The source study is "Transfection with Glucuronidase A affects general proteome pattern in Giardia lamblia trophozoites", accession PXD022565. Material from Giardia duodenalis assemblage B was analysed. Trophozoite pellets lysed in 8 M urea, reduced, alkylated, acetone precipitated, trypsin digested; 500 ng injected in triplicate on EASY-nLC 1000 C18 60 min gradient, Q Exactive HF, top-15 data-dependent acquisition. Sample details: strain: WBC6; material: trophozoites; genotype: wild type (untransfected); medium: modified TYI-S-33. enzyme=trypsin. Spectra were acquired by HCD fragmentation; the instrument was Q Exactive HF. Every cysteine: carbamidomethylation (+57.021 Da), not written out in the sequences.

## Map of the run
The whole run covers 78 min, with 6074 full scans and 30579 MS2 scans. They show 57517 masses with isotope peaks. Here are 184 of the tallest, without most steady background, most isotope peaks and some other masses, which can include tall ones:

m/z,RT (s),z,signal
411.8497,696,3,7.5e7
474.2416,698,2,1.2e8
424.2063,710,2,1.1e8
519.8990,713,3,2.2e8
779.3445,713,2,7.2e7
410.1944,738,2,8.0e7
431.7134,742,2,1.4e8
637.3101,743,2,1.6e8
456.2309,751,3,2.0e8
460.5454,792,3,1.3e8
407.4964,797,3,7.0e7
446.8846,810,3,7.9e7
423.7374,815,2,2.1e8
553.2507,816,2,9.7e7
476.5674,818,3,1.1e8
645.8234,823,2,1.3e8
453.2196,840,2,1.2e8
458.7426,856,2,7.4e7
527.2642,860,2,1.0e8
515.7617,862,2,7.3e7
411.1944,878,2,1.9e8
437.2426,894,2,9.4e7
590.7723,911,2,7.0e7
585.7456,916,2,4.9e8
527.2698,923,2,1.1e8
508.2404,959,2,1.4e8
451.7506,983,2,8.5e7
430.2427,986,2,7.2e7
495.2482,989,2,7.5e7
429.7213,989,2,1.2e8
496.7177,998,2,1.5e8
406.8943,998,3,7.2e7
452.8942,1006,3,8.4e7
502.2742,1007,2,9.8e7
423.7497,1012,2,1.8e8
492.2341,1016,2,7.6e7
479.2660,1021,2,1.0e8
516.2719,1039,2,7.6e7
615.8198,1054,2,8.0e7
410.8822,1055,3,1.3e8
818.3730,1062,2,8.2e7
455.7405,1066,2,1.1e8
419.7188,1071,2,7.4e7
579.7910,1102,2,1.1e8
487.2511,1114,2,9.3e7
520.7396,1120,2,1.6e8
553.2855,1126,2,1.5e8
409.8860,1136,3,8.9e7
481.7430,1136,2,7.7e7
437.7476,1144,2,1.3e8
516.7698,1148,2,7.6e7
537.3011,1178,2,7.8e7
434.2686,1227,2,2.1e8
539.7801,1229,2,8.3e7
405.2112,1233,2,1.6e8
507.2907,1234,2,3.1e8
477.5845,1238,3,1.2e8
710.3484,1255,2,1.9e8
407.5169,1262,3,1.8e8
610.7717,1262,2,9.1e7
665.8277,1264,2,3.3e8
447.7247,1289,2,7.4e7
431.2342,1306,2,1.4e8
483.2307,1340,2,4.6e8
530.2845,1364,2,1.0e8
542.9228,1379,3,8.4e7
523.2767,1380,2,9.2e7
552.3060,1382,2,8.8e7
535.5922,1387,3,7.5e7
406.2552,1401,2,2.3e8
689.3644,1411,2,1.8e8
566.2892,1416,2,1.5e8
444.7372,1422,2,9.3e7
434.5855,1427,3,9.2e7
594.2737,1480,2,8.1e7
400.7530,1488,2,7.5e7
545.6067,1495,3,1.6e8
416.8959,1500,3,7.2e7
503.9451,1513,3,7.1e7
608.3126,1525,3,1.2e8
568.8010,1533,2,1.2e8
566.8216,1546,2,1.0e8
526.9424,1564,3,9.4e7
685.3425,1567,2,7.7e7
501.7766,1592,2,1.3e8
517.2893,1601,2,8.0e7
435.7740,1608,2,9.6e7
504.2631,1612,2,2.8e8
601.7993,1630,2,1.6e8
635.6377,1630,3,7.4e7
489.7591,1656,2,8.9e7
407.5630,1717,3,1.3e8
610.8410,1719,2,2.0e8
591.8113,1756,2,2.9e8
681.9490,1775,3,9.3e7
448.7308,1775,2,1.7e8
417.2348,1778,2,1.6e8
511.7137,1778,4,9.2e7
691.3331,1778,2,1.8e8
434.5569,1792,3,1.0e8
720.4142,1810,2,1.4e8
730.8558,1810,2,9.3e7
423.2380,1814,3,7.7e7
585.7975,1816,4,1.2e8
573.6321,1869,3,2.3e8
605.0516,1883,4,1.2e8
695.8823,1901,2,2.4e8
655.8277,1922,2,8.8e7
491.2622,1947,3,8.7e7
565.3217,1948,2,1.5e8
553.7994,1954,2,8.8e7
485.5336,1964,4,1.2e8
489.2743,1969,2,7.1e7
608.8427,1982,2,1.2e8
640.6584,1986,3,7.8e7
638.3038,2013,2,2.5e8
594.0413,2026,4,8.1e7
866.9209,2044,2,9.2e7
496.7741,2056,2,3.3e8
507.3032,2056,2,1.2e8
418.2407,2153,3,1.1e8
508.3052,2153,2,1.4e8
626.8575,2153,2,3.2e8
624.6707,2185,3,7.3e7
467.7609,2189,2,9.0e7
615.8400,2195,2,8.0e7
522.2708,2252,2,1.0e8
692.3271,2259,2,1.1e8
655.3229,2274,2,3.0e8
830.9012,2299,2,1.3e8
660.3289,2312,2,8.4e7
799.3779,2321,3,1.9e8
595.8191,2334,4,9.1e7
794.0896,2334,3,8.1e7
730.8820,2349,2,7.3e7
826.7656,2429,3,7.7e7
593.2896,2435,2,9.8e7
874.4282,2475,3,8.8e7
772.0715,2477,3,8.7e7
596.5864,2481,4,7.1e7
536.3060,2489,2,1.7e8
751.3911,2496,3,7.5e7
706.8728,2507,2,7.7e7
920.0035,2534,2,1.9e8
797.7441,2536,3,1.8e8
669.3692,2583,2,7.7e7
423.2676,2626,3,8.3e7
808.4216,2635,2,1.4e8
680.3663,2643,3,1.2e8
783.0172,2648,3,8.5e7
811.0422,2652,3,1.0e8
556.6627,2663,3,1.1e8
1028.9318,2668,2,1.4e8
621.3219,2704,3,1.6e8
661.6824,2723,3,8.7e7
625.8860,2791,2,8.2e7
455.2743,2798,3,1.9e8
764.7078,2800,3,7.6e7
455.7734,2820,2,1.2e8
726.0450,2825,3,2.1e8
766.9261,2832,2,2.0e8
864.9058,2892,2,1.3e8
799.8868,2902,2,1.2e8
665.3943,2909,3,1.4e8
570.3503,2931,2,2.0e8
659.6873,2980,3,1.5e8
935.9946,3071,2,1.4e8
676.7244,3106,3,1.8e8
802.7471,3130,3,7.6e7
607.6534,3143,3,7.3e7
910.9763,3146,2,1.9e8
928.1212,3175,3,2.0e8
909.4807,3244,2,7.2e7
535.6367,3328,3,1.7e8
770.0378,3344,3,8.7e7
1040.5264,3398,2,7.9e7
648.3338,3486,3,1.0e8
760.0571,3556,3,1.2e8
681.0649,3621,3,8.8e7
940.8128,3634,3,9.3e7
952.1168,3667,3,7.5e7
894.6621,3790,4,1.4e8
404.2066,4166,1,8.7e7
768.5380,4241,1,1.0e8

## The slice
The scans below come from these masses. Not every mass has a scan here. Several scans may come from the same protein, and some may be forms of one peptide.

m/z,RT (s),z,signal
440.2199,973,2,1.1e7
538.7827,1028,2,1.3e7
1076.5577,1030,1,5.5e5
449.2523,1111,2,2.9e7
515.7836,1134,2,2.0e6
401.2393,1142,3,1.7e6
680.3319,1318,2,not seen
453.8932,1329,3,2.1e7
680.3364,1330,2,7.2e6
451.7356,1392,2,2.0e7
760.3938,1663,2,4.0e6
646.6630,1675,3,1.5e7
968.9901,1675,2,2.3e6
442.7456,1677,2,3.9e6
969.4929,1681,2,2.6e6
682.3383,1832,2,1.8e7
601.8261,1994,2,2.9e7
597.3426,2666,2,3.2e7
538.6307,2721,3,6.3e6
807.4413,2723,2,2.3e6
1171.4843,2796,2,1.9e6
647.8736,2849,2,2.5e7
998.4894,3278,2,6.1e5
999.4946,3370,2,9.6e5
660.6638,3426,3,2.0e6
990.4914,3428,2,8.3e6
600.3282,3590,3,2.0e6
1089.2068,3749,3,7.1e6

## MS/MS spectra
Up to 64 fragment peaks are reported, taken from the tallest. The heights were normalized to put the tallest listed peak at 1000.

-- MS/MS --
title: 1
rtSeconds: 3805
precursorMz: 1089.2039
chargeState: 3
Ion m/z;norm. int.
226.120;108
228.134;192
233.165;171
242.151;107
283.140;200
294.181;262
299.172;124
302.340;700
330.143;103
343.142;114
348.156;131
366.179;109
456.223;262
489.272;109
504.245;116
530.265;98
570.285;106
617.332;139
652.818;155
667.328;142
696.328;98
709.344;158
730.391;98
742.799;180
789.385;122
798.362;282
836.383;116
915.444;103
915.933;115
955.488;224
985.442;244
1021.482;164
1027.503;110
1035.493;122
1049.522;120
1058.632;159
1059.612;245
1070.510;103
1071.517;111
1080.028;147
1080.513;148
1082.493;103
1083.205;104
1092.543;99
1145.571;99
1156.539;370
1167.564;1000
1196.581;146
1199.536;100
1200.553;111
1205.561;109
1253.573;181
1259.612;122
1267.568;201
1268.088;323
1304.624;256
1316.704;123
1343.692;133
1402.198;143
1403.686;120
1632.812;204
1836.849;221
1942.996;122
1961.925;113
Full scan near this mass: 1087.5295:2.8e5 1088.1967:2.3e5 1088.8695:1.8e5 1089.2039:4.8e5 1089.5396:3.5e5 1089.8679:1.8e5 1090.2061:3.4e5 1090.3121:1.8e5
Fragment ions: 233.165 -> a2, 294.181 -> y2, 504.245 -> b4, 617.332 -> b5, 652.818 -> y11^2, 709.344 -> y6, 915.444 -> b15-H2O^2, 915.933 -> b15-NH3^2, 955.488 -> y8, 1049.522 -> b17^2, 1070.510 -> y9, 1071.517 -> y9 13C, 1083.205 -> prec-NH3^3, 1167.564 -> y10, 1268.088 -> y21^2, 1304.624 -> y11, 1632.812 -> b13, 1942.996 -> b16-H2O
Putative IDs:
  FLQDLIHSELCYINTLHPDFVASQEFK via the M+1 peak: 0.90

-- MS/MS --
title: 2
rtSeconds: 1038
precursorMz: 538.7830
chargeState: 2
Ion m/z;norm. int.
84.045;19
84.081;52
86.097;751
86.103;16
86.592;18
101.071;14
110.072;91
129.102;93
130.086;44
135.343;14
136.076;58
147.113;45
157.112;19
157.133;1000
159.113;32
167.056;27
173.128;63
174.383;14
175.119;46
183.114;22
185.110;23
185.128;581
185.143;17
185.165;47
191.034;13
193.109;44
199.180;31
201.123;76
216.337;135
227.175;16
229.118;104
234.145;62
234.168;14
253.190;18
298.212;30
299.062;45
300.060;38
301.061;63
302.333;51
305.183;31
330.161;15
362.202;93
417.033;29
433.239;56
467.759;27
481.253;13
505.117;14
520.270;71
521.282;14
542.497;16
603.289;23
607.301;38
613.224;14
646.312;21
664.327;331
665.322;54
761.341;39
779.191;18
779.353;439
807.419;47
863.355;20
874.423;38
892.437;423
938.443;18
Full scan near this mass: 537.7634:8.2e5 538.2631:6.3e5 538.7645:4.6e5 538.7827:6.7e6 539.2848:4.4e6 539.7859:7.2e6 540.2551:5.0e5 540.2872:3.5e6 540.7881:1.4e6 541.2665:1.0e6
Fragment ions: 84.081 -> Imm-K-NH3, 86.097 -> Imm-L/I, 129.102 -> y1-H2O, 130.086 -> y1-NH3, 147.113 -> y1, 157.133 -> a2, 185.128 -> b2, 199.180 -> int. IL-CO, 201.123 -> int. LD-CO, 227.175 -> int. IL, 229.118 -> int. LD, 234.145 -> y2, 298.212 -> b3, 305.183 -> y3, 362.202 -> y4, 433.239 -> y5, 520.270 -> y6, 607.301 -> y7, 646.312 -> y8-H2O, 664.327 -> y8, 761.341 -> y9-H2O, 779.353 -> y9, 874.423 -> y10-H2O, 892.437 -> y10
Putative IDs:
  AILDGSSAGASK: 0.99

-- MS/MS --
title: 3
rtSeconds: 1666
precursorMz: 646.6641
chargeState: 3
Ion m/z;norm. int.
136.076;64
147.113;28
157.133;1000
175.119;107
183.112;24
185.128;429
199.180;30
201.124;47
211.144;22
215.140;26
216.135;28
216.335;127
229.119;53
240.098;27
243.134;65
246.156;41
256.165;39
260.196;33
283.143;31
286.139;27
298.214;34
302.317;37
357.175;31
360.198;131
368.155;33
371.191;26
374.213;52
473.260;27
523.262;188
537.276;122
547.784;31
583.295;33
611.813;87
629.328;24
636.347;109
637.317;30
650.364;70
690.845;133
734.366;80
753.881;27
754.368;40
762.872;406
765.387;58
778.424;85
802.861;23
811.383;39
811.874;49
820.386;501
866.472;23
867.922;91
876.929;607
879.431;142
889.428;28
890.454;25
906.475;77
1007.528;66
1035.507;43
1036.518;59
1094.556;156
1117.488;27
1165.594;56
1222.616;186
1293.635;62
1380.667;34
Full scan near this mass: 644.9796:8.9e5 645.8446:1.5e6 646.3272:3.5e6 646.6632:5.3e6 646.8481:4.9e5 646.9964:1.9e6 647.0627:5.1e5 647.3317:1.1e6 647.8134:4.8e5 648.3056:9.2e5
Fragment ions: 136.076 -> Imm-Y, 157.133 -> a2, 175.119 -> y1, 185.128 -> b2, 201.124 -> int. LD-CO, 215.140 -> int. EL-CO, 216.135 -> int. SK, 229.119 -> int. LD, 243.134 -> int. EL, 246.156 -> y2, 286.139 -> int. LDG, 298.214 -> b3, 357.175 -> int. NEL, 360.198 -> y4, 523.262 -> y5, 547.784 -> y10^2, 583.295 -> y11^2, 611.813 -> y12^2, 636.347 -> y6, 690.845 -> y14^2, 734.366 -> y15^2, 754.368 -> b9-H2O, 762.872 -> y16^2, 765.387 -> y7, 811.383 -> y17-H2O^2, 811.874 -> y17-NH3^2, 820.386 -> y17^2, 867.922 -> y18-H2O^2, 876.929 -> y18^2, 879.431 -> y8, 1007.528 -> y9, 1094.556 -> y10, 1165.594 -> y11, 1222.616 -> y12
Putative IDs:
  AILDGSSAGASKNELYGGAR via the M+1 peak: 0.99

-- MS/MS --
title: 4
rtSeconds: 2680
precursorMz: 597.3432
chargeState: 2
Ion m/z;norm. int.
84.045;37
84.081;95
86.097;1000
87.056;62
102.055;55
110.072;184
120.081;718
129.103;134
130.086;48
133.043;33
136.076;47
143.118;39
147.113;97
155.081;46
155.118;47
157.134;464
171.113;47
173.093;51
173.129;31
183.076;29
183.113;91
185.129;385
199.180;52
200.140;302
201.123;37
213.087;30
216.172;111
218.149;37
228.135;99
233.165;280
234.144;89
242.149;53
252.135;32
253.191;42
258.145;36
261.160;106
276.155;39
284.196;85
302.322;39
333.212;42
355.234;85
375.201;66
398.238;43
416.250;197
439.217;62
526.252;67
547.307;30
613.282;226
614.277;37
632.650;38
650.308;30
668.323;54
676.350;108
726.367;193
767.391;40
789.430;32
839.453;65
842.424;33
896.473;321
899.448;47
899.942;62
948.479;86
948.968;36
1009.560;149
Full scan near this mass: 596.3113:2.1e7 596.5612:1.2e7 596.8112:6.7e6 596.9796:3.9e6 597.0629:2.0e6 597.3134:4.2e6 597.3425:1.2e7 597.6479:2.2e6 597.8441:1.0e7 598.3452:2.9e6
Fragment ions: 84.045 -> Imm-E-H2O, 84.081 -> Imm-K-NH3, 86.097 -> Imm-L/I, 102.055 -> Imm-E, 129.103 -> y1-H2O, 130.086 -> y1-NH3, 136.076 -> Imm-Y, 143.118 -> int. LG-CO, 147.113 -> y1, 157.134 -> a2, 171.113 -> int. LG, 173.129 -> int. IS-CO, 183.113 -> int. IS-H2O, 185.129 -> b2, 201.123 -> int. IS, 258.145 -> y2-H2O, 276.155 -> y2, 284.196 -> int. LLG, 355.234 -> b4, 439.217 -> y3, 526.252 -> y4, 613.282 -> y5, 726.367 -> y6, 839.453 -> y7, 896.473 -> y8, 1009.560 -> y9
Putative IDs:
  ALLGLISSYEK: 0.99
Looks chimeric with: EAEDKIVNTLEDVVSK/3 at m/z 596.98, with 234.144 -> y2, 333.212 -> y3, 547.307 -> y5, 676.350 -> y6, 899.448 -> b8

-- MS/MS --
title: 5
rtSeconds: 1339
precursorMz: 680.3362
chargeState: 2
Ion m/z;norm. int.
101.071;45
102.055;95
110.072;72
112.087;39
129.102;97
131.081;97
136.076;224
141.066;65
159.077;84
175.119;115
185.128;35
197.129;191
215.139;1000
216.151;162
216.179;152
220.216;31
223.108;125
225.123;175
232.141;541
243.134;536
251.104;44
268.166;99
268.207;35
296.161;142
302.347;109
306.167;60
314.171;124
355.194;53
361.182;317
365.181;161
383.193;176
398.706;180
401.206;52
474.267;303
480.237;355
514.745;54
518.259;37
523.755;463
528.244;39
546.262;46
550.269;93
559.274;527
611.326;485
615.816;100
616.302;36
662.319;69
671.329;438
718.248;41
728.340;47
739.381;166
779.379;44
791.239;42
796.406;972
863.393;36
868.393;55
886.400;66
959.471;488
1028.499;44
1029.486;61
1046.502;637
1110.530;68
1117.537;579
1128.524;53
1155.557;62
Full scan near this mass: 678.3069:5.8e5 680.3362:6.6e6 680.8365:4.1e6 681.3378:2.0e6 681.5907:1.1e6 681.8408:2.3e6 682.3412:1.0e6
Fragment ions: 101.071 -> Imm-Q, 102.055 -> a1, 110.072 -> Imm-H, 112.087 -> Imm-R-NH3, 131.081 -> int. AS-CO, 136.076 -> Imm-Y, 141.066 -> int. AS-H2O, 159.077 -> int. AS, 175.119 -> y1, 185.128 -> int. LA, 215.139 -> a2, 223.108 -> int. SY-CO, 225.123 -> b2-H2O, 232.141 -> y2, 243.134 -> b2, 251.104 -> int. SY, 296.161 -> b3-H2O, 314.171 -> b3, 361.182 -> y3, 383.193 -> b4-H2O, 398.706 -> y7^2, 401.206 -> b4, 474.267 -> y4, 480.237 -> y8^2, 514.745 -> y9-H2O^2, 523.755 -> y9^2, 546.262 -> b5-H2O, 550.269 -> y10-H2O^2, 559.274 -> y10^2, 611.326 -> y5, 615.816 -> y11^2, 671.329 -> prec-H2O^2, 739.381 -> y6, 779.379 -> y7-NH3, 796.406 -> y7, 868.393 -> b8-H2O, 886.400 -> b8, 959.471 -> y8, 1028.499 -> y9-H2O, 1046.502 -> y9, 1110.530 -> b10-H2O, 1117.537 -> y10, 1128.524 -> b10
Putative IDs:
  ELASYGQHLEGR: 0.99

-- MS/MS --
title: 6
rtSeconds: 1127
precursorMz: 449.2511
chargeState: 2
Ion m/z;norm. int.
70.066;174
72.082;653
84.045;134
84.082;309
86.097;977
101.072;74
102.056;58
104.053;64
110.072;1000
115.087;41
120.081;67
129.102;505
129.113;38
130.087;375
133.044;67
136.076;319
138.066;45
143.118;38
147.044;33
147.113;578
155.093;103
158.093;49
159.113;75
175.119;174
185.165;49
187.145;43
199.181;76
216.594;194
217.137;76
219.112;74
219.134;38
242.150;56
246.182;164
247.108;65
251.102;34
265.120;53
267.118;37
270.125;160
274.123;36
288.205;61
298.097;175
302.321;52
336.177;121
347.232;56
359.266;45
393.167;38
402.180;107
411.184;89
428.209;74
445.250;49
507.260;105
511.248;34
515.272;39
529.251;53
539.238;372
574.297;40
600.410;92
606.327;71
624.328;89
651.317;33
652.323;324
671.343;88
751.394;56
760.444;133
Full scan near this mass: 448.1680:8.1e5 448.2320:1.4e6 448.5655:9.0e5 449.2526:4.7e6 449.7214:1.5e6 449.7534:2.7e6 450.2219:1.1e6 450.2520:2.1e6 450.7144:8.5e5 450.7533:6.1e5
Fragment ions: 72.082 -> Imm-V, 84.045 -> Imm-Q-NH3, 84.082 -> Imm-K-NH3, 86.097 -> Imm-L/I, 101.072 -> Imm-Q, 110.072 -> Imm-H, 129.102 -> y1-H2O, 130.087 -> y1-NH3, 133.044 -> Imm-C(cam), 147.113 -> y1, 242.150 -> int. LQ, 246.182 -> y2, 270.125 -> b4^2, 274.123 -> int. CL, 298.097 -> b2, 359.266 -> y3, 393.167 -> b3-H2O, 402.180 -> int. CLQ, 411.184 -> b3, 511.248 -> a4, 539.238 -> b4, 600.410 -> y5, 624.328 -> a5, 652.323 -> b5, 751.394 -> b6, 760.444 -> y6
Putative IDs:
  HCLQLVK: 0.99

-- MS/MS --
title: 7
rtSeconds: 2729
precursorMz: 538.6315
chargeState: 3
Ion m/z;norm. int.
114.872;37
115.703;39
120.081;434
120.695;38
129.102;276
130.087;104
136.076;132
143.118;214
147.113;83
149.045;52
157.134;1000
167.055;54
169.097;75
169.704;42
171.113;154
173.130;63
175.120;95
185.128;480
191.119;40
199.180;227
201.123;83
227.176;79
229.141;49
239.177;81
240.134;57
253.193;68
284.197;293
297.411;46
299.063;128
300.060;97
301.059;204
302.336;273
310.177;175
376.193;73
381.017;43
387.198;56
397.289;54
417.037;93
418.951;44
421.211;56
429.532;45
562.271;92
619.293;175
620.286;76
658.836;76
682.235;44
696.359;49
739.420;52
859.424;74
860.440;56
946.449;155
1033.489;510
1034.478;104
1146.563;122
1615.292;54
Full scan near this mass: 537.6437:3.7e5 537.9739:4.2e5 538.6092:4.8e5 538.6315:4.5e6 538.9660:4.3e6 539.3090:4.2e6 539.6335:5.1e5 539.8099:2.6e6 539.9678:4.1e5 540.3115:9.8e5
Relative to scan 4, this peptide measures about 420.20 Da heavier. Shared peaks include scan 4's b2 and y1. Shifted by that mass: scan 4's y2 to 696.359 (y5 here), y3 to 859.424 (y6 here), y4 to 946.449 (y7 here), y5 to 1033.489 (y8 here), y6 to 1146.563 (y9 here).
Fragment ions: 129.102 -> y1-H2O, 130.087 -> y1-NH3, 136.076 -> Imm-Y, 143.118 -> int. LG-CO, 147.113 -> y1, 157.134 -> a2, 171.113 -> int. LG, 173.130 -> int. IS-CO, 185.128 -> b2, 199.180 -> int. LL-CO, 201.123 -> int. IS, 227.176 -> int. LL, 284.197 -> int. LLG, 310.177 -> y2, 421.211 -> y3-H2O, 658.836 -> y11^2, 696.359 -> y5, 859.424 -> y6, 946.449 -> y7, 1033.489 -> y8, 1146.563 -> y9
Putative IDs:
  ALLGLISSYEKEYK: 0.99

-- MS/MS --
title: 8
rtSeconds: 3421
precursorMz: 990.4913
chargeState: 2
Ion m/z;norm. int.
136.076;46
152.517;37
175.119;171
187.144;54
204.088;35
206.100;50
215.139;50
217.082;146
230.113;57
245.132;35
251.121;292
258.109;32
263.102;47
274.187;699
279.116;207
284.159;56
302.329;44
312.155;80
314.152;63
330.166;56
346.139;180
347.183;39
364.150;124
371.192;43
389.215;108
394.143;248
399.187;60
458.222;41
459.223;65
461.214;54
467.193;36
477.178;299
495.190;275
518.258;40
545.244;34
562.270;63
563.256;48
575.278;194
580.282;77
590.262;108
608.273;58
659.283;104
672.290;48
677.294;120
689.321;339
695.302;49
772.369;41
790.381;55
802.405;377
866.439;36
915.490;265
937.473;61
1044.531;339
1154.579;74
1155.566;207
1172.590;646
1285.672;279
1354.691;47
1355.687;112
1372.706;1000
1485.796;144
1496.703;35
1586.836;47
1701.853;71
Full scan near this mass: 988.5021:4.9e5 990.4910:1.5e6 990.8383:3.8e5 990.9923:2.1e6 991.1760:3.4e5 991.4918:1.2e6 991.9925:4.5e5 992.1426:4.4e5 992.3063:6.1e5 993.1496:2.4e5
Fragment ions: 175.119 -> y1, 187.144 -> int. TI-CO, 215.139 -> int. TI, 217.082 -> int. DT, 230.113 -> int. QE-CO, 251.121 -> a2, 258.109 -> int. QE, 263.102 -> int. FD, 274.187 -> y2, 279.116 -> b2, 312.155 -> int. DTI-H2O, 330.166 -> int. DTI, 346.139 -> int. FDT-H2O, 364.150 -> int. FDT, 371.192 -> int. IQE, 389.215 -> y3, 394.143 -> b3, 458.222 -> int. SIQE, 467.193 -> a4, 477.178 -> b4-H2O, 495.190 -> b4, 518.258 -> y4, 575.278 -> y5, 580.282 -> a5, 590.262 -> b5-H2O, 608.273 -> b5, 672.290 -> y6-NH3, 677.294 -> b6-H2O, 689.321 -> y6, 695.302 -> b6, 790.381 -> b7-H2O, 802.405 -> y7, 915.490 -> y8, 1044.531 -> y9, 1154.579 -> y10-H2O, 1155.566 -> y10-NH3, 1172.590 -> y10, 1285.672 -> y11, 1354.691 -> y12-H2O, 1355.687 -> y12-NH3, 1372.706 -> y12, 1485.796 -> y13, 1586.836 -> y14, 1701.853 -> y15
Putative IDs:
  MFDTISIQEILNGEDVR: 0.99

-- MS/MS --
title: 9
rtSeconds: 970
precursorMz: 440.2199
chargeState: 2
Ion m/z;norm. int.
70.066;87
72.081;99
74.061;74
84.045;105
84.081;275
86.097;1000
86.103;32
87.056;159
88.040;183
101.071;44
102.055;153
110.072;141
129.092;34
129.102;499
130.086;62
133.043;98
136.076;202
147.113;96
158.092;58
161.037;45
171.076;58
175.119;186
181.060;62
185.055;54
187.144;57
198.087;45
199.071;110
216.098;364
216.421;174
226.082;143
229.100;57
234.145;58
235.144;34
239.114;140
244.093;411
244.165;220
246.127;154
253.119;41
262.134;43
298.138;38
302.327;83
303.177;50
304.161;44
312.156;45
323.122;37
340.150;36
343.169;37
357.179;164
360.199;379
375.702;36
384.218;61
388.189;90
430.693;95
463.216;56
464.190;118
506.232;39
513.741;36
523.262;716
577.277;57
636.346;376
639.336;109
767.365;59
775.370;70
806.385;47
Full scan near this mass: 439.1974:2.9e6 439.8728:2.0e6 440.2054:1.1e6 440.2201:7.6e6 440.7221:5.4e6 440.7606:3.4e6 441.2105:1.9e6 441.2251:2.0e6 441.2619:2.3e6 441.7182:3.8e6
Fragment ions: 84.045 -> Imm-E-H2O, 86.097 -> Imm-L/I, 87.056 -> a1, 102.055 -> Imm-E, 136.076 -> Imm-Y, 158.092 -> y1-NH3, 175.119 -> y1, 216.098 -> a2, 226.082 -> b2-H2O, 244.093 -> b2, 262.134 -> y5^2, 303.177 -> y3, 340.150 -> b3-NH3, 343.169 -> y4-NH3, 357.179 -> b3, 360.199 -> y4, 463.216 -> int. ELYG, 506.232 -> y5-NH3, 523.262 -> y5, 636.346 -> y6
Putative IDs:
  NELYGGAR: 0.99

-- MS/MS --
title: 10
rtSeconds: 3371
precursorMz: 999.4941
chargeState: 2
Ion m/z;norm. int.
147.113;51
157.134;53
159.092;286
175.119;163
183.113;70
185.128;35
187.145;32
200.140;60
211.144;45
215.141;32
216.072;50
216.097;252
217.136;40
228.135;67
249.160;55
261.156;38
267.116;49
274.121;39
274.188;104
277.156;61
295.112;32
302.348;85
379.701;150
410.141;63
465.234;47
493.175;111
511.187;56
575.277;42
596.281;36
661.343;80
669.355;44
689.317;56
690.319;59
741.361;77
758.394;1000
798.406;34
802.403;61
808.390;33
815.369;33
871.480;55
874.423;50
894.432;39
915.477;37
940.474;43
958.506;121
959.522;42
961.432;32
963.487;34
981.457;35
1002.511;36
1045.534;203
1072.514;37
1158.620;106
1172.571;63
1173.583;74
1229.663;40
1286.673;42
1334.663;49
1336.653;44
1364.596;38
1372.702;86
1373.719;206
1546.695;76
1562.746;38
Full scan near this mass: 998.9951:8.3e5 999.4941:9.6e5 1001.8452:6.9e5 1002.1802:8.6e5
Fragment ions: 175.119 -> y1, 267.116 -> a2, 274.188 -> y2, 295.112 -> b2, 410.141 -> b3, 493.175 -> b4-H2O, 511.187 -> b4, 575.277 -> y5, 689.317 -> y6, 690.319 -> y6 13C, 802.403 -> y7, 915.477 -> y8, 1172.571 -> y10, 1173.583 -> y10 13C, 1372.702 -> y12
Putative IDs:
  M(ox)FDTISIQEILNGEDVR via the M+2 peak: 0.99

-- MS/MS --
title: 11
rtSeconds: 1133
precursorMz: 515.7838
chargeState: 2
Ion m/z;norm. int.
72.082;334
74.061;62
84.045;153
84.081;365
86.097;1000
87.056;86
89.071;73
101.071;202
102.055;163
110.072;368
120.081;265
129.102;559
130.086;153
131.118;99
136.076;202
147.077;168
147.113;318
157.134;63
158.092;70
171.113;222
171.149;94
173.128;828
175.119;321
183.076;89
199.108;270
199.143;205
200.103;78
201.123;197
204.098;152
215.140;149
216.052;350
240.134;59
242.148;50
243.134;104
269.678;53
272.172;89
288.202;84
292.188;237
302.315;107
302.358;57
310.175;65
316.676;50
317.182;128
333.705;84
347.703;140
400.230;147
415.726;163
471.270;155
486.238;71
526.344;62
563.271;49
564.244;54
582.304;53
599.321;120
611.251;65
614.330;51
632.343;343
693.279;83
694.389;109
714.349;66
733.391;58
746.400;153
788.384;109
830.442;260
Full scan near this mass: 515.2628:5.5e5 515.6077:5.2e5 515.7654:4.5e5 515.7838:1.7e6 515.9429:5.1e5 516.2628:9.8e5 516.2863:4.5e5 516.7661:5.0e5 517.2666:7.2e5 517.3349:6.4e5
Fragment ions: 74.061 -> Imm-T, 84.045 -> Imm-E-H2O, 84.081 -> Imm-K-NH3, 86.097 -> Imm-L/I, 102.055 -> Imm-E, 129.102 -> y1-H2O, 130.086 -> y1-NH3, 147.113 -> y1, 173.128 -> a2, 201.123 -> b2, 316.676 -> y5^2, 415.726 -> y7^2, 486.238 -> int. PEMK, 614.330 -> y5-H2O, 632.343 -> y5, 733.391 -> y6, 830.442 -> y7
Putative IDs:
  SIPTPEMKK: 0.95

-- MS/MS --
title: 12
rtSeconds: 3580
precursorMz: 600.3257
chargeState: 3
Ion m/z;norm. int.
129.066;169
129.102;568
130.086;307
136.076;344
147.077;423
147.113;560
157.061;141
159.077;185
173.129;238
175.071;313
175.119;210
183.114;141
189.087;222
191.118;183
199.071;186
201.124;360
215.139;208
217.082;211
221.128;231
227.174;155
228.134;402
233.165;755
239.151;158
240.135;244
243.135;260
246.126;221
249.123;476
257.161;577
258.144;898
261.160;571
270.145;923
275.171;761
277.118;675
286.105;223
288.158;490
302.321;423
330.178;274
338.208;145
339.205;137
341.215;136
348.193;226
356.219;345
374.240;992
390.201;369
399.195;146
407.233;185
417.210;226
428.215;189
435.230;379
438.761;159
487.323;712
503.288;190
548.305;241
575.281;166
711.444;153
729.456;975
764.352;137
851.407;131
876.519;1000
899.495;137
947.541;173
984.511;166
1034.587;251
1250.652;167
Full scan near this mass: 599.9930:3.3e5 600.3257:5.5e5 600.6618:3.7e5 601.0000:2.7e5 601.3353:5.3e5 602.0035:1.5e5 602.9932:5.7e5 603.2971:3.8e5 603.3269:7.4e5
Fragment ions: 129.102 -> y1-H2O, 130.086 -> y1-NH3, 147.077 -> a2, 147.113 -> y1, 157.061 -> b2-H2O, 159.077 -> int. SA, 173.129 -> int. SL-CO, 175.071 -> b2, 183.114 -> int. SL-H2O, 189.087 -> int. SE-CO, 199.071 -> int. SE-H2O, 201.124 -> int. SL, 215.139 -> int. EL-CO, 217.082 -> int. SE, 227.174 -> int. LL, 228.134 -> int. VQ, 233.165 -> int. LF-CO, 243.135 -> int. EL, 249.123 -> int. FE-CO, 257.161 -> y2-H2O, 258.144 -> y2-NH3, 261.160 -> int. LF, 270.145 -> b3-H2O, 275.171 -> y2, 277.118 -> int. FE, 288.158 -> b3, 330.178 -> int. SLF-H2O, 341.215 -> int. LVQ, 348.193 -> int. SLF, 356.219 -> y6-H2O^2, 374.240 -> y3, 390.201 -> int. FEL, 417.210 -> b4-H2O, 435.230 -> b4, 438.761 -> y7^2, 487.323 -> y4, 503.288 -> int. FELL, 548.305 -> b5, 711.444 -> y6-H2O, 729.456 -> y6, 851.407 -> b8, 876.519 -> y7, 947.541 -> y8, 1034.587 -> y9, 1250.652 -> y11
Putative IDs:
  SSLFLSESAFELLVQK via the M+1 peak: 0.99

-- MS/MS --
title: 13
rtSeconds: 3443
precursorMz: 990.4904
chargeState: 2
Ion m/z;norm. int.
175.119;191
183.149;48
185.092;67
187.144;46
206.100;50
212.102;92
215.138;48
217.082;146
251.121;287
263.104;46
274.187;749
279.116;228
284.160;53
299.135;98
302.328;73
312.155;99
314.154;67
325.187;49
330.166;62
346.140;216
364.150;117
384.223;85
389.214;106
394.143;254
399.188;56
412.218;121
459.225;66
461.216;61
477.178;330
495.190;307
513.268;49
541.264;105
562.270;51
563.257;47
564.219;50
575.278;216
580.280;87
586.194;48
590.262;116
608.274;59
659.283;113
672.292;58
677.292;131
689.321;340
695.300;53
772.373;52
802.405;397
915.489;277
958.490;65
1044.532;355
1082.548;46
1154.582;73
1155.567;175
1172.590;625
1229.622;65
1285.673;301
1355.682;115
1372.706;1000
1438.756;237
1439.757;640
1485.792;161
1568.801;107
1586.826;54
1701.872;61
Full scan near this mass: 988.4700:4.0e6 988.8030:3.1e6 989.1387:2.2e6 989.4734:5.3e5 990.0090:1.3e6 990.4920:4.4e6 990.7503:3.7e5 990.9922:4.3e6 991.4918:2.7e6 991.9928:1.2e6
The same precursor as scan 8 and at about the same time. The peaks in common include scan 8's y8, y9, y10, y11, y12, y13, y14 and y15.
Fragment ions: 175.119 -> y1, 187.144 -> int. TI-CO, 215.138 -> int. TI, 217.082 -> int. DT, 251.121 -> a2, 263.104 -> int. FD, 274.187 -> y2, 279.116 -> b2, 312.155 -> int. DTI-H2O, 330.166 -> int. DTI, 346.140 -> int. FDT-H2O, 364.150 -> int. FDT, 389.214 -> y3, 394.143 -> b3, 477.178 -> b4-H2O, 495.190 -> b4, 575.278 -> y5, 580.280 -> a5, 590.262 -> b5-H2O, 608.274 -> b5, 672.292 -> y6-NH3, 677.292 -> b6-H2O, 689.321 -> y6, 695.300 -> b6, 802.405 -> y7, 915.489 -> y8, 1044.532 -> y9, 1154.582 -> y10-H2O, 1155.567 -> y10-NH3, 1172.590 -> y10, 1285.673 -> y11, 1355.682 -> y12-NH3, 1372.706 -> y12, 1485.792 -> y13, 1586.826 -> y14, 1701.872 -> y15
Putative IDs:
  MFDTISIQEILNGEDVR: 0.99

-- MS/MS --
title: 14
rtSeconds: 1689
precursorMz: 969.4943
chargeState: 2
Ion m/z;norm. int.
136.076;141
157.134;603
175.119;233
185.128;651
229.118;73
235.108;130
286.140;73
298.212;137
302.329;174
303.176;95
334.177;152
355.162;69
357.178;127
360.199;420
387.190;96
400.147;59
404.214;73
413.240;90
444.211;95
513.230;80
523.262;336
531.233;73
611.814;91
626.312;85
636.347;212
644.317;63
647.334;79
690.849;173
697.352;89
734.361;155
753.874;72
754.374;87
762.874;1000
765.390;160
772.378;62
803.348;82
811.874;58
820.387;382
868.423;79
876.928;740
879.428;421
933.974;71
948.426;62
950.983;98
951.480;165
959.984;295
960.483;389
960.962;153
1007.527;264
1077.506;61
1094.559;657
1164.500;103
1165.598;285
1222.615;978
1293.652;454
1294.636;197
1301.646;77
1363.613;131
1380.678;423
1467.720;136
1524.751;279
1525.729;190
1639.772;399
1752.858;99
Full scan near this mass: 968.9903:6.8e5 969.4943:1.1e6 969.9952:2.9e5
Fragment ions: 136.076 -> Imm-Y, 157.134 -> a2, 175.119 -> y1, 185.128 -> b2, 229.118 -> int. LD, 286.140 -> int. LDG, 298.212 -> b3, 303.176 -> y3, 334.177 -> int. LYG, 357.178 -> int. NEL, 360.199 -> y4, 413.240 -> b4, 523.262 -> y5, 611.814 -> y12^2, 626.312 -> b7-H2O, 636.347 -> y6, 644.317 -> b7, 647.334 -> y13^2, 690.849 -> y14^2, 697.352 -> b8-H2O, 734.361 -> y15^2, 753.874 -> y16-H2O^2, 754.374 -> b9-H2O, 762.874 -> y16^2, 765.390 -> y7, 772.378 -> b9, 811.874 -> y17-NH3^2, 820.387 -> y17^2, 868.423 -> y18-NH3^2, 876.928 -> y18^2, 879.428 -> y8, 959.984 -> prec-H2O^2, 960.483 -> prec-NH3^2, 1007.527 -> y9, 1094.559 -> y10, 1165.598 -> y11, 1222.615 -> y12, 1293.652 -> y13, 1301.646 -> b14, 1380.678 -> y14, 1467.720 -> y15, 1524.751 -> y16, 1639.772 -> y17, 1752.858 -> y18
Putative IDs:
  AILDGSSAGASKNELYGGAR via the M+1 peak: 0.99

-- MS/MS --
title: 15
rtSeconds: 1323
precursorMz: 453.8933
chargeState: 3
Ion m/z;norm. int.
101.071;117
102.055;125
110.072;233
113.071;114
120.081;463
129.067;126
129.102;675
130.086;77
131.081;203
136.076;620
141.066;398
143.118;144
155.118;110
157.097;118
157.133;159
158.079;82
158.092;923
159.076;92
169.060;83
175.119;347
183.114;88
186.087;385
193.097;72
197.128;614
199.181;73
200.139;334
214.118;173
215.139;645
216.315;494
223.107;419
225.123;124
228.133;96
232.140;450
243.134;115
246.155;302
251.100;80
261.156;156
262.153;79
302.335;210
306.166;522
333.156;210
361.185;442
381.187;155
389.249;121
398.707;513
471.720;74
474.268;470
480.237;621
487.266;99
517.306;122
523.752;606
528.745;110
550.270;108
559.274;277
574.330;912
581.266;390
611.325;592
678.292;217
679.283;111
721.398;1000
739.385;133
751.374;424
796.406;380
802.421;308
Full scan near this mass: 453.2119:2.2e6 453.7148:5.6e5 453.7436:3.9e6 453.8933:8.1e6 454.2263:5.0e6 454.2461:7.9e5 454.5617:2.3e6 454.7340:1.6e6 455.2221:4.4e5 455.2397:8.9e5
Same neutral mass as scan 5, in a different charge state and at about the same time. Recurring here: that scan's y4, y5, y6, y7, y7^2, y8^2, y9^2 and y10^2.
Fragment ions: 101.071 -> Imm-Q, 102.055 -> a1, 110.072 -> Imm-H, 131.081 -> int. AS-CO, 136.076 -> Imm-Y, 141.066 -> int. AS-H2O, 158.092 -> y1-NH3, 159.076 -> int. AS, 175.119 -> y1, 215.139 -> a2, 223.107 -> int. SY-CO, 225.123 -> b2-H2O, 232.140 -> y2, 243.134 -> b2, 251.100 -> int. SY, 306.166 -> y5^2, 361.185 -> y3, 398.707 -> y7^2, 471.720 -> y8-NH3^2, 474.268 -> y4, 480.237 -> y8^2, 523.752 -> y9^2, 550.270 -> y10-H2O^2, 559.274 -> y10^2, 611.325 -> y5, 739.385 -> y6, 796.406 -> y7
Putative IDs:
  ELASYGQHLEGR: 0.99
Looks chimeric with: NAFGQTLR/2 at m/z 453.74, with 186.087 -> b2, 333.156 -> b3, 389.249 -> y3, 517.306 -> y4, 574.330 -> y5, 721.398 -> y6

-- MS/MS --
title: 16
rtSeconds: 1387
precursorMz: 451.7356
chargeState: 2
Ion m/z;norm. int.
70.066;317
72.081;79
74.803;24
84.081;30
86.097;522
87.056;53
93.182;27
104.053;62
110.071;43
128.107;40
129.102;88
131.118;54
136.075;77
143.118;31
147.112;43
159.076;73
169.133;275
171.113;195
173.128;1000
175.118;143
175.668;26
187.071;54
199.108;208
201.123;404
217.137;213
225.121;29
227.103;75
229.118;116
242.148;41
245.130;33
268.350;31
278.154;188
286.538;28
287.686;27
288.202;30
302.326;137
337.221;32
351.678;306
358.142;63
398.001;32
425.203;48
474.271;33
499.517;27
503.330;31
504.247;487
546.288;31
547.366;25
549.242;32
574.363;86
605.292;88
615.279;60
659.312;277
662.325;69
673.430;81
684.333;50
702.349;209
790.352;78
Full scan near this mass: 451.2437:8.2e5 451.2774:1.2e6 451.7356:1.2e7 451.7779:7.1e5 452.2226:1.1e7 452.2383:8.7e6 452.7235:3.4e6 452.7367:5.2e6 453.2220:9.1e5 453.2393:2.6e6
Compared with scan 11, the neutral mass is about 128.10 Da lighter. The peaks in common include scan 11's b2 and y1. Moved by the same mass, divided by the ion's charge: that scan's y5 to 504.247 (y4 here), y6 to 605.292 (y5 here), y7 to 702.349 (y6 here), y7^2 to 351.678 (y6^2 here).
Fragment ions: 70.066 -> Imm-P, 84.081 -> Imm-K-NH3, 86.097 -> Imm-L/I, 104.053 -> Imm-M, 129.102 -> y1-H2O, 147.112 -> y1, 171.113 -> int. PT-CO, 173.128 -> a2, 199.108 -> int. PT, 201.123 -> b2, 227.103 -> int. PE, 278.154 -> y2, 351.678 -> y6^2, 358.142 -> int. PEM, 425.203 -> int. PTPE, 504.247 -> y4, 605.292 -> y5, 684.333 -> y6-H2O, 702.349 -> y6
Putative IDs:
  SIPTPEMK: 0.99

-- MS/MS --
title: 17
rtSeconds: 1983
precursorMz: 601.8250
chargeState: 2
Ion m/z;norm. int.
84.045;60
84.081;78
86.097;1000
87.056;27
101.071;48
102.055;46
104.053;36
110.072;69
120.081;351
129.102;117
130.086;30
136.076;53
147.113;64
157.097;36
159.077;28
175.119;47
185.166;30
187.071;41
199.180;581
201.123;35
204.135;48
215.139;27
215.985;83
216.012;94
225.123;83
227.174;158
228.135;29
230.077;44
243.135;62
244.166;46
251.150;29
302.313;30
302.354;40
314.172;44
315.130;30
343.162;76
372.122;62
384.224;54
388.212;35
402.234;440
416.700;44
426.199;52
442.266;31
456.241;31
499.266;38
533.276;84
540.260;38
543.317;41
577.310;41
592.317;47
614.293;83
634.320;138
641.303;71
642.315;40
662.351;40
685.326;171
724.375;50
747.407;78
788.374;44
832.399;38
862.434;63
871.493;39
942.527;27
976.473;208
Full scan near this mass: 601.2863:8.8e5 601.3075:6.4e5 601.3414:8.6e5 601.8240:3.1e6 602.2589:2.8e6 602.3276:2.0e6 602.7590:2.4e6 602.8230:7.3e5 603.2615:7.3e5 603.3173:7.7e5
Fragment ions: 84.081 -> Imm-K-NH3, 86.097 -> Imm-L/I, 87.056 -> Imm-N, 104.053 -> Imm-M, 129.102 -> y1-H2O, 130.086 -> y1-NH3, 147.113 -> y1, 159.077 -> int. TG, 199.180 -> a2, 204.135 -> y2, 215.139 -> int. LT, 227.174 -> b2, 228.135 -> int. IN, 230.077 -> int. ND, 343.162 -> int. IND, 384.224 -> y4-H2O, 402.234 -> y4, 456.241 -> b4, 533.276 -> y5, 634.320 -> y6, 747.407 -> y7, 862.434 -> y8, 976.473 -> y9
Putative IDs:
  LINDLTMPTGK: 0.99

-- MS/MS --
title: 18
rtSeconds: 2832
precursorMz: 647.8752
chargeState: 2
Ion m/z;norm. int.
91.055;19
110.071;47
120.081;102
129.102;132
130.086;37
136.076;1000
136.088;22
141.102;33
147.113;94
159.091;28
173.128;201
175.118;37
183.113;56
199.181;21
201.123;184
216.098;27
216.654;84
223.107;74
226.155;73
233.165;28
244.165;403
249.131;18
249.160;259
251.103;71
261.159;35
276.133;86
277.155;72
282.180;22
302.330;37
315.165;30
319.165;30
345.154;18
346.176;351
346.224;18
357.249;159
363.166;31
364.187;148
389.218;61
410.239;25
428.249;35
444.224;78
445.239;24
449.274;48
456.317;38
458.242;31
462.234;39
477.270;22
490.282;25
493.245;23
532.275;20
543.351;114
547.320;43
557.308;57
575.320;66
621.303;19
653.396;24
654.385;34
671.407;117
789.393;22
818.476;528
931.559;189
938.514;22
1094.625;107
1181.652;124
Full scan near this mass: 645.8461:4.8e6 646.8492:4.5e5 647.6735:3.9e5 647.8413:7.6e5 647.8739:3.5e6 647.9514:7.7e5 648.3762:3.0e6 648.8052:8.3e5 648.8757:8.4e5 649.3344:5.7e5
Fragment ions: 120.081 -> Imm-F, 129.102 -> y1-H2O, 130.086 -> y1-NH3, 136.076 -> Imm-Y, 147.113 -> y1, 173.128 -> a2, 183.113 -> b2-H2O, 201.123 -> b2, 216.098 -> int. QS, 223.107 -> int. SY-CO, 226.155 -> y2-H2O, 233.165 -> int. IF-CO, 244.165 -> y2, 249.160 -> int. YI-CO, 251.103 -> int. SY, 261.159 -> int. IF, 276.133 -> int. FQ, 277.155 -> int. YI, 315.165 -> int. QSV, 345.154 -> int. FQS-H2O, 346.176 -> b3-H2O, 357.249 -> y3, 363.166 -> int. FQS, 364.187 -> b3, 389.218 -> int. IFQ, 428.249 -> int. QSVL, 449.274 -> a4, 456.317 -> y4, 462.234 -> int. FQSV, 477.270 -> b4, 543.351 -> y5, 653.396 -> y6-H2O, 654.385 -> y6-NH3, 671.407 -> y6, 818.476 -> y7, 931.559 -> y8, 1094.625 -> y9, 1181.652 -> y10
Putative IDs:
  ISYIFQSVLPK: 0.99

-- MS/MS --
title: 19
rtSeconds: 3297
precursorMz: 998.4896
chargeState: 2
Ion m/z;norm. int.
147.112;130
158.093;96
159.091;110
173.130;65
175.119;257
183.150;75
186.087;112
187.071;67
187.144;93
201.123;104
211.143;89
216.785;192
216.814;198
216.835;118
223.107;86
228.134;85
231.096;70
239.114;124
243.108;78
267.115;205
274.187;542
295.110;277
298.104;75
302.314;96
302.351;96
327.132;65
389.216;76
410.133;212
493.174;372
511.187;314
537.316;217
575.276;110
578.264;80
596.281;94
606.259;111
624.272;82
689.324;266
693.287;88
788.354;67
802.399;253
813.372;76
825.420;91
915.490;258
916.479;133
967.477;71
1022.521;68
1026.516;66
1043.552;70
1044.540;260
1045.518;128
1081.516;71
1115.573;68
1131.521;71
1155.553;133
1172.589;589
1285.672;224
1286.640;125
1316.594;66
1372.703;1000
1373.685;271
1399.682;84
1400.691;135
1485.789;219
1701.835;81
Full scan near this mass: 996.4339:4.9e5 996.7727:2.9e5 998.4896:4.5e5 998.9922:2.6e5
Relative to scan 8, this peptide measures about 16.00 Da heavier. The peaks in common include that scan's y7, y8, y9, y10, y11, y12, y13 and y15. Shifted by that mass: scan 8's b2 to 295.110, b3 to 410.133, b4 to 511.187, b5 to 624.272.
Fragment ions: 158.093 -> y1-NH3, 173.130 -> int. IS-CO, 175.119 -> y1, 187.071 -> int. GE, 201.123 -> int. IS, 228.134 -> int. LN, 267.115 -> a2, 274.187 -> y2, 295.110 -> b2, 389.216 -> y3, 410.133 -> b3, 493.174 -> b4-H2O, 511.187 -> b4, 575.276 -> y5, 606.259 -> b5-H2O, 624.272 -> b5, 689.324 -> y6, 693.287 -> b6-H2O, 802.399 -> y7, 915.490 -> y8, 1026.516 -> y9-H2O, 1044.540 -> y9, 1155.553 -> y10-NH3, 1172.589 -> y10, 1285.672 -> y11, 1372.703 -> y12, 1485.789 -> y13, 1701.835 -> y15
Putative IDs:
  M(ox)FDTISIQEILNGEDVR: 0.99

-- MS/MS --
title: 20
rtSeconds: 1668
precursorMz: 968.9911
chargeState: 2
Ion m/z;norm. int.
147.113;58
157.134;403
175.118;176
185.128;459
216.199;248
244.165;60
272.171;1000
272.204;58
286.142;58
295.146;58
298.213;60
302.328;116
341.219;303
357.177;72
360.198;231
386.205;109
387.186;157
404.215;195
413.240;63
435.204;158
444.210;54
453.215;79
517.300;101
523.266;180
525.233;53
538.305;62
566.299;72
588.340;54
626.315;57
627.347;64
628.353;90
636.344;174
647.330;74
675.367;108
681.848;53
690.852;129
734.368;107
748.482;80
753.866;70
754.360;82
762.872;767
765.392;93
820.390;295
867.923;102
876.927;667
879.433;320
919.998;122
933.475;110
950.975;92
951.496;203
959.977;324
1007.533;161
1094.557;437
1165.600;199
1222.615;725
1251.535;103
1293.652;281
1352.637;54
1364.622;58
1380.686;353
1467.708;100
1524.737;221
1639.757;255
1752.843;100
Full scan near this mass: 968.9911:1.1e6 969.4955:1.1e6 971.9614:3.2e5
Compared with scan 2, this peptide measures about 860.42 Da heavier. Shared peaks include that scan's b2 and b3. Moved by the same mass: that scan's y1 to 1007.533 (y9 here), y2 to 1094.557 (y10 here), y3 to 1165.600 (y11 here), y4 to 1222.615 (y12 here), y5 to 1293.652 (y13 here).
Fragment ions: 157.134 -> a2, 175.118 -> y1, 185.128 -> b2, 286.142 -> int. LDG, 298.213 -> b3, 357.177 -> int. NEL, 360.198 -> y4, 413.240 -> b4, 523.266 -> y5, 626.315 -> b7-H2O, 636.344 -> y6, 647.330 -> y13^2, 681.848 -> y14-H2O^2, 690.852 -> y14^2, 734.368 -> y15^2, 753.866 -> y16-H2O^2, 754.360 -> b9-H2O, 762.872 -> y16^2, 765.392 -> y7, 820.390 -> y17^2, 867.923 -> y18-H2O^2, 876.927 -> y18^2, 879.433 -> y8, 933.475 -> y19^2, 959.977 -> prec-H2O^2, 1007.533 -> y9, 1094.557 -> y10, 1165.600 -> y11, 1222.615 -> y12, 1293.652 -> y13, 1380.686 -> y14, 1467.708 -> y15, 1524.737 -> y16, 1639.757 -> y17, 1752.843 -> y18
Putative IDs:
  AILDGSSAGASKNELYGGAR: 0.99

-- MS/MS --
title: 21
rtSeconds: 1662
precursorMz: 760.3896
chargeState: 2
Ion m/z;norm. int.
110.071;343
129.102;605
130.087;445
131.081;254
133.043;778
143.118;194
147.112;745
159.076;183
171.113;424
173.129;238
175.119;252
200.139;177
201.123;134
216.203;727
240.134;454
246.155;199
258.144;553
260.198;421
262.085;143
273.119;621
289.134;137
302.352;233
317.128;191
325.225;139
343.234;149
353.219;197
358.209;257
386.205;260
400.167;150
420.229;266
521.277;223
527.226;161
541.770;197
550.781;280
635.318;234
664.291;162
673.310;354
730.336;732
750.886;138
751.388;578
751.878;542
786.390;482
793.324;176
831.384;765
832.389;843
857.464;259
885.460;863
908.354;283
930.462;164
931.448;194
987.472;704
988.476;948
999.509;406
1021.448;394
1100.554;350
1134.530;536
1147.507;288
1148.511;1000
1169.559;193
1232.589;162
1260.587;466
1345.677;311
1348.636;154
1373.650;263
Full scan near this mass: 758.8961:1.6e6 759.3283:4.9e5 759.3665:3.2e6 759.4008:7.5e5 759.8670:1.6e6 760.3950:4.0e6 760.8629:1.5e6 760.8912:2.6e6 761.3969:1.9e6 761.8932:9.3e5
Fragment ions: 129.102 -> y1-H2O, 130.087 -> y1-NH3, 133.043 -> Imm-C(cam), 147.112 -> y1, 260.198 -> y2, 420.229 -> y3, 521.277 -> y4, 541.770 -> b9-H2O^2, 550.781 -> b9^2, 635.318 -> y5, 673.310 -> b5, 751.388 -> prec-H2O^2, 751.878 -> prec-NH3^2, 786.390 -> b6, 857.464 -> a7, 885.460 -> b7, 999.509 -> b8, 1100.554 -> b9, 1232.589 -> y10-H2O, 1260.587 -> b10, 1345.677 -> y11-H2O, 1373.650 -> b11
Putative IDs:
  RLCNELVNTCIK: 0.99
Looks chimeric with: VASLCGVTPEEEAR/2 at m/z 759.37, with 171.113 -> b2, 175.119 -> y1, 246.155 -> y2, 258.144 -> b3, 730.336 -> y6, 831.384 -> y7, 987.472 -> y9, 1147.507 -> y10

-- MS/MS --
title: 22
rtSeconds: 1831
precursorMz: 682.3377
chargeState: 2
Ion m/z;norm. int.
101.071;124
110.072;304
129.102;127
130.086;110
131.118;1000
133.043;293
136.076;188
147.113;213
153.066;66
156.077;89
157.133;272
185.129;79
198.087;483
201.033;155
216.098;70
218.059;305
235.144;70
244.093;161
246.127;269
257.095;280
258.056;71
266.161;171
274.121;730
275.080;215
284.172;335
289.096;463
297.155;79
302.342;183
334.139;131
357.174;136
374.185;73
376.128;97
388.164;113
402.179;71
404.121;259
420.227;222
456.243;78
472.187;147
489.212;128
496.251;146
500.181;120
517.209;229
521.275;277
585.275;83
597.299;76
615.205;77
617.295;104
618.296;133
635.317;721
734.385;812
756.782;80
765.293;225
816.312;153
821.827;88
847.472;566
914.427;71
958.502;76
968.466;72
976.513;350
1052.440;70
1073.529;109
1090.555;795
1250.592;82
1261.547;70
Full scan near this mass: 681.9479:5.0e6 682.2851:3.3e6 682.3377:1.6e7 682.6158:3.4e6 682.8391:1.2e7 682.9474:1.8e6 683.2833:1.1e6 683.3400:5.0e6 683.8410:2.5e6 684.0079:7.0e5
Relative to scan 21, this peptide measures about 156.10 Da lighter. Shared peaks include scan 21's y1, y3, y4 and y5. Shifted by that mass: scan 21's b5 to 517.209 (b4 here).
Fragment ions: 129.102 -> y1-H2O, 130.086 -> y1-NH3, 133.043 -> Imm-C(cam), 147.113 -> y1, 198.087 -> int. NT-H2O, 216.098 -> int. NT, 244.093 -> int. NE, 246.127 -> a2, 274.121 -> b2, 275.080 -> int. CN, 357.174 -> int. NEL, 376.128 -> int. NTC, 388.164 -> b3, 404.121 -> int. CNE, 420.227 -> y3, 456.243 -> int. NELV, 489.212 -> a4, 500.181 -> b4-NH3, 517.209 -> b4, 521.275 -> y4, 618.296 -> y5-NH3, 635.317 -> y5, 734.385 -> y6, 847.472 -> y7, 958.502 -> y8-H2O, 976.513 -> y8, 1073.529 -> y9-NH3, 1090.555 -> y9, 1250.592 -> y10
Putative IDs:
  LCNELVNTCIK: 0.99
Looks chimeric with: GCALLGMECHVCCPDHK/3 at m/z 681.95, with 218.059 -> b2, 284.172 -> y2, 289.096 -> b3, 402.179 -> b4, 496.251 -> y4, 816.312 -> y6, 1052.440 -> y8

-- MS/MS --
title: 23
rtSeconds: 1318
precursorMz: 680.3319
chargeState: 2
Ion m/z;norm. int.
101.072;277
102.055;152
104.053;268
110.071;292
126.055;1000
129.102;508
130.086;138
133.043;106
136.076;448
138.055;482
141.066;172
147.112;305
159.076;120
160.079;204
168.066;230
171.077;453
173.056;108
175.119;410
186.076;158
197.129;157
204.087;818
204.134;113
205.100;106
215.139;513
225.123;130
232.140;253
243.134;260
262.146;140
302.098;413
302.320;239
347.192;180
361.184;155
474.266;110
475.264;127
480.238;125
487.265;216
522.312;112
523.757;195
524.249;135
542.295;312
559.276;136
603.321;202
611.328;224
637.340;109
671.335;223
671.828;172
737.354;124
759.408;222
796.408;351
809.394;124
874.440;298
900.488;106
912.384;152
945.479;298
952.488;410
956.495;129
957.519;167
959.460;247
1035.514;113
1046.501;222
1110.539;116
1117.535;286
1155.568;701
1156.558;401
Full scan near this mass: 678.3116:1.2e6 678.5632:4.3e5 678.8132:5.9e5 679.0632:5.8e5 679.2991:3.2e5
Same precursor as scan 5 and at about the same time. The peaks in common include that scan's y5, y7, y8, y8^2, y9, y9^2, y10 and y10^2.
Fragment ions: 101.072 -> Imm-Q, 102.055 -> a1, 110.071 -> Imm-H, 136.076 -> Imm-Y, 175.119 -> y1, 215.139 -> a2, 225.123 -> b2-H2O, 232.140 -> y2, 243.134 -> b2, 361.184 -> y3, 474.266 -> y4, 480.238 -> y8^2, 523.757 -> y9^2, 559.276 -> y10^2, 611.328 -> y5, 671.335 -> prec-H2O^2, 671.828 -> prec-NH3^2, 796.408 -> y7, 959.460 -> y8, 1046.501 -> y9, 1110.539 -> b10-H2O, 1117.535 -> y10
Putative IDs:
  ELASYGQHLEGR: 0.90

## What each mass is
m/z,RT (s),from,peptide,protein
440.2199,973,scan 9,NELYGGAR,Dynamin GTPase (A0A132NNZ5)
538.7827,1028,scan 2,AILDGSSAGASK,Dynamin GTPase (A0A132NNZ5)
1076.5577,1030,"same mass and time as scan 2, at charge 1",AILDGSSAGASK,Dynamin GTPase (A0A132NNZ5)
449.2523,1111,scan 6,HCLQLVK,Dynamin GTPase (A0A132NNZ5)
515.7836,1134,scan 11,SIPTPEMKK,Dynamin GTPase (A0A132NNZ5)
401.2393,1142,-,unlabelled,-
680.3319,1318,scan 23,ELASYGQHLEGR,Dynamin GTPase (A0A132NNZ5)
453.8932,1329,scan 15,ELASYGQHLEGR,Dynamin GTPase (A0A132NNZ5)
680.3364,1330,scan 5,ELASYGQHLEGR,Dynamin GTPase (A0A132NNZ5)
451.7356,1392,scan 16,SIPTPEMK,Dynamin GTPase (A0A132NNZ5)
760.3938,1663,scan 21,RLCNELVNTCIK,Dynamin GTPase (A0A132NNZ5)
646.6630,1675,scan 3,AILDGSSAGASKNELYGGAR via the M+1 peak,Dynamin GTPase (A0A132NNZ5)
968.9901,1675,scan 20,AILDGSSAGASKNELYGGAR,Dynamin GTPase (A0A132NNZ5)
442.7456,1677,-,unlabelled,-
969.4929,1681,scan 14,AILDGSSAGASKNELYGGAR via the M+1 peak,Dynamin GTPase (A0A132NNZ5)
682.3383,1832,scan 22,LCNELVNTCIK,Dynamin GTPase (A0A132NNZ5)
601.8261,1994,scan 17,LINDLTMPTGK,Dynamin GTPase (A0A132NNZ5)
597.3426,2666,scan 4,ALLGLISSYEK,Dynamin GTPase (A0A132NNZ5)
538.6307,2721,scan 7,ALLGLISSYEKEYK,Dynamin GTPase (A0A132NNZ5)
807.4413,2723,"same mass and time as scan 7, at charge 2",ALLGLISSYEKEYK,Dynamin GTPase (A0A132NNZ5)
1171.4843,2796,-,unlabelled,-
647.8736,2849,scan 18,ISYIFQSVLPK,Dynamin GTPase (A0A132NNZ5)
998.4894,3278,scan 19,M(ox)FDTISIQEILNGEDVR,Dynamin GTPase (A0A132NNZ5)
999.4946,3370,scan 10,M(ox)FDTISIQEILNGEDVR via the M+2 peak,Dynamin GTPase (A0A132NNZ5)
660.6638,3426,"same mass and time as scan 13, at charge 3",MFDTISIQEILNGEDVR,Dynamin GTPase (A0A132NNZ5)
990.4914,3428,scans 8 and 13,MFDTISIQEILNGEDVR,Dynamin GTPase (A0A132NNZ5)
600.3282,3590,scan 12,SSLFLSESAFELLVQK via the M+1 peak,Dynamin GTPase (A0A132NNZ5)
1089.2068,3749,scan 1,FLQDLIHSELCYINTLHPDFVASQEFK via the M+1 peak,Dynamin GTPase (A0A132NNZ5)

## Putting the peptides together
- Scans 1, 2, 3, 4, 5, 6, 7, 8, 9, 10, 11, 12, 13, 14, 15, 16, 17, 18, 19, 20, 21, 22 and 23: 16 peptides of Dynamin GTPase (QR46_4229, A0A132NNZ5). These scans cover residues 329-340, 346-407, 418-433, 444-450, 459-467 and 470-519 of its 740 residues.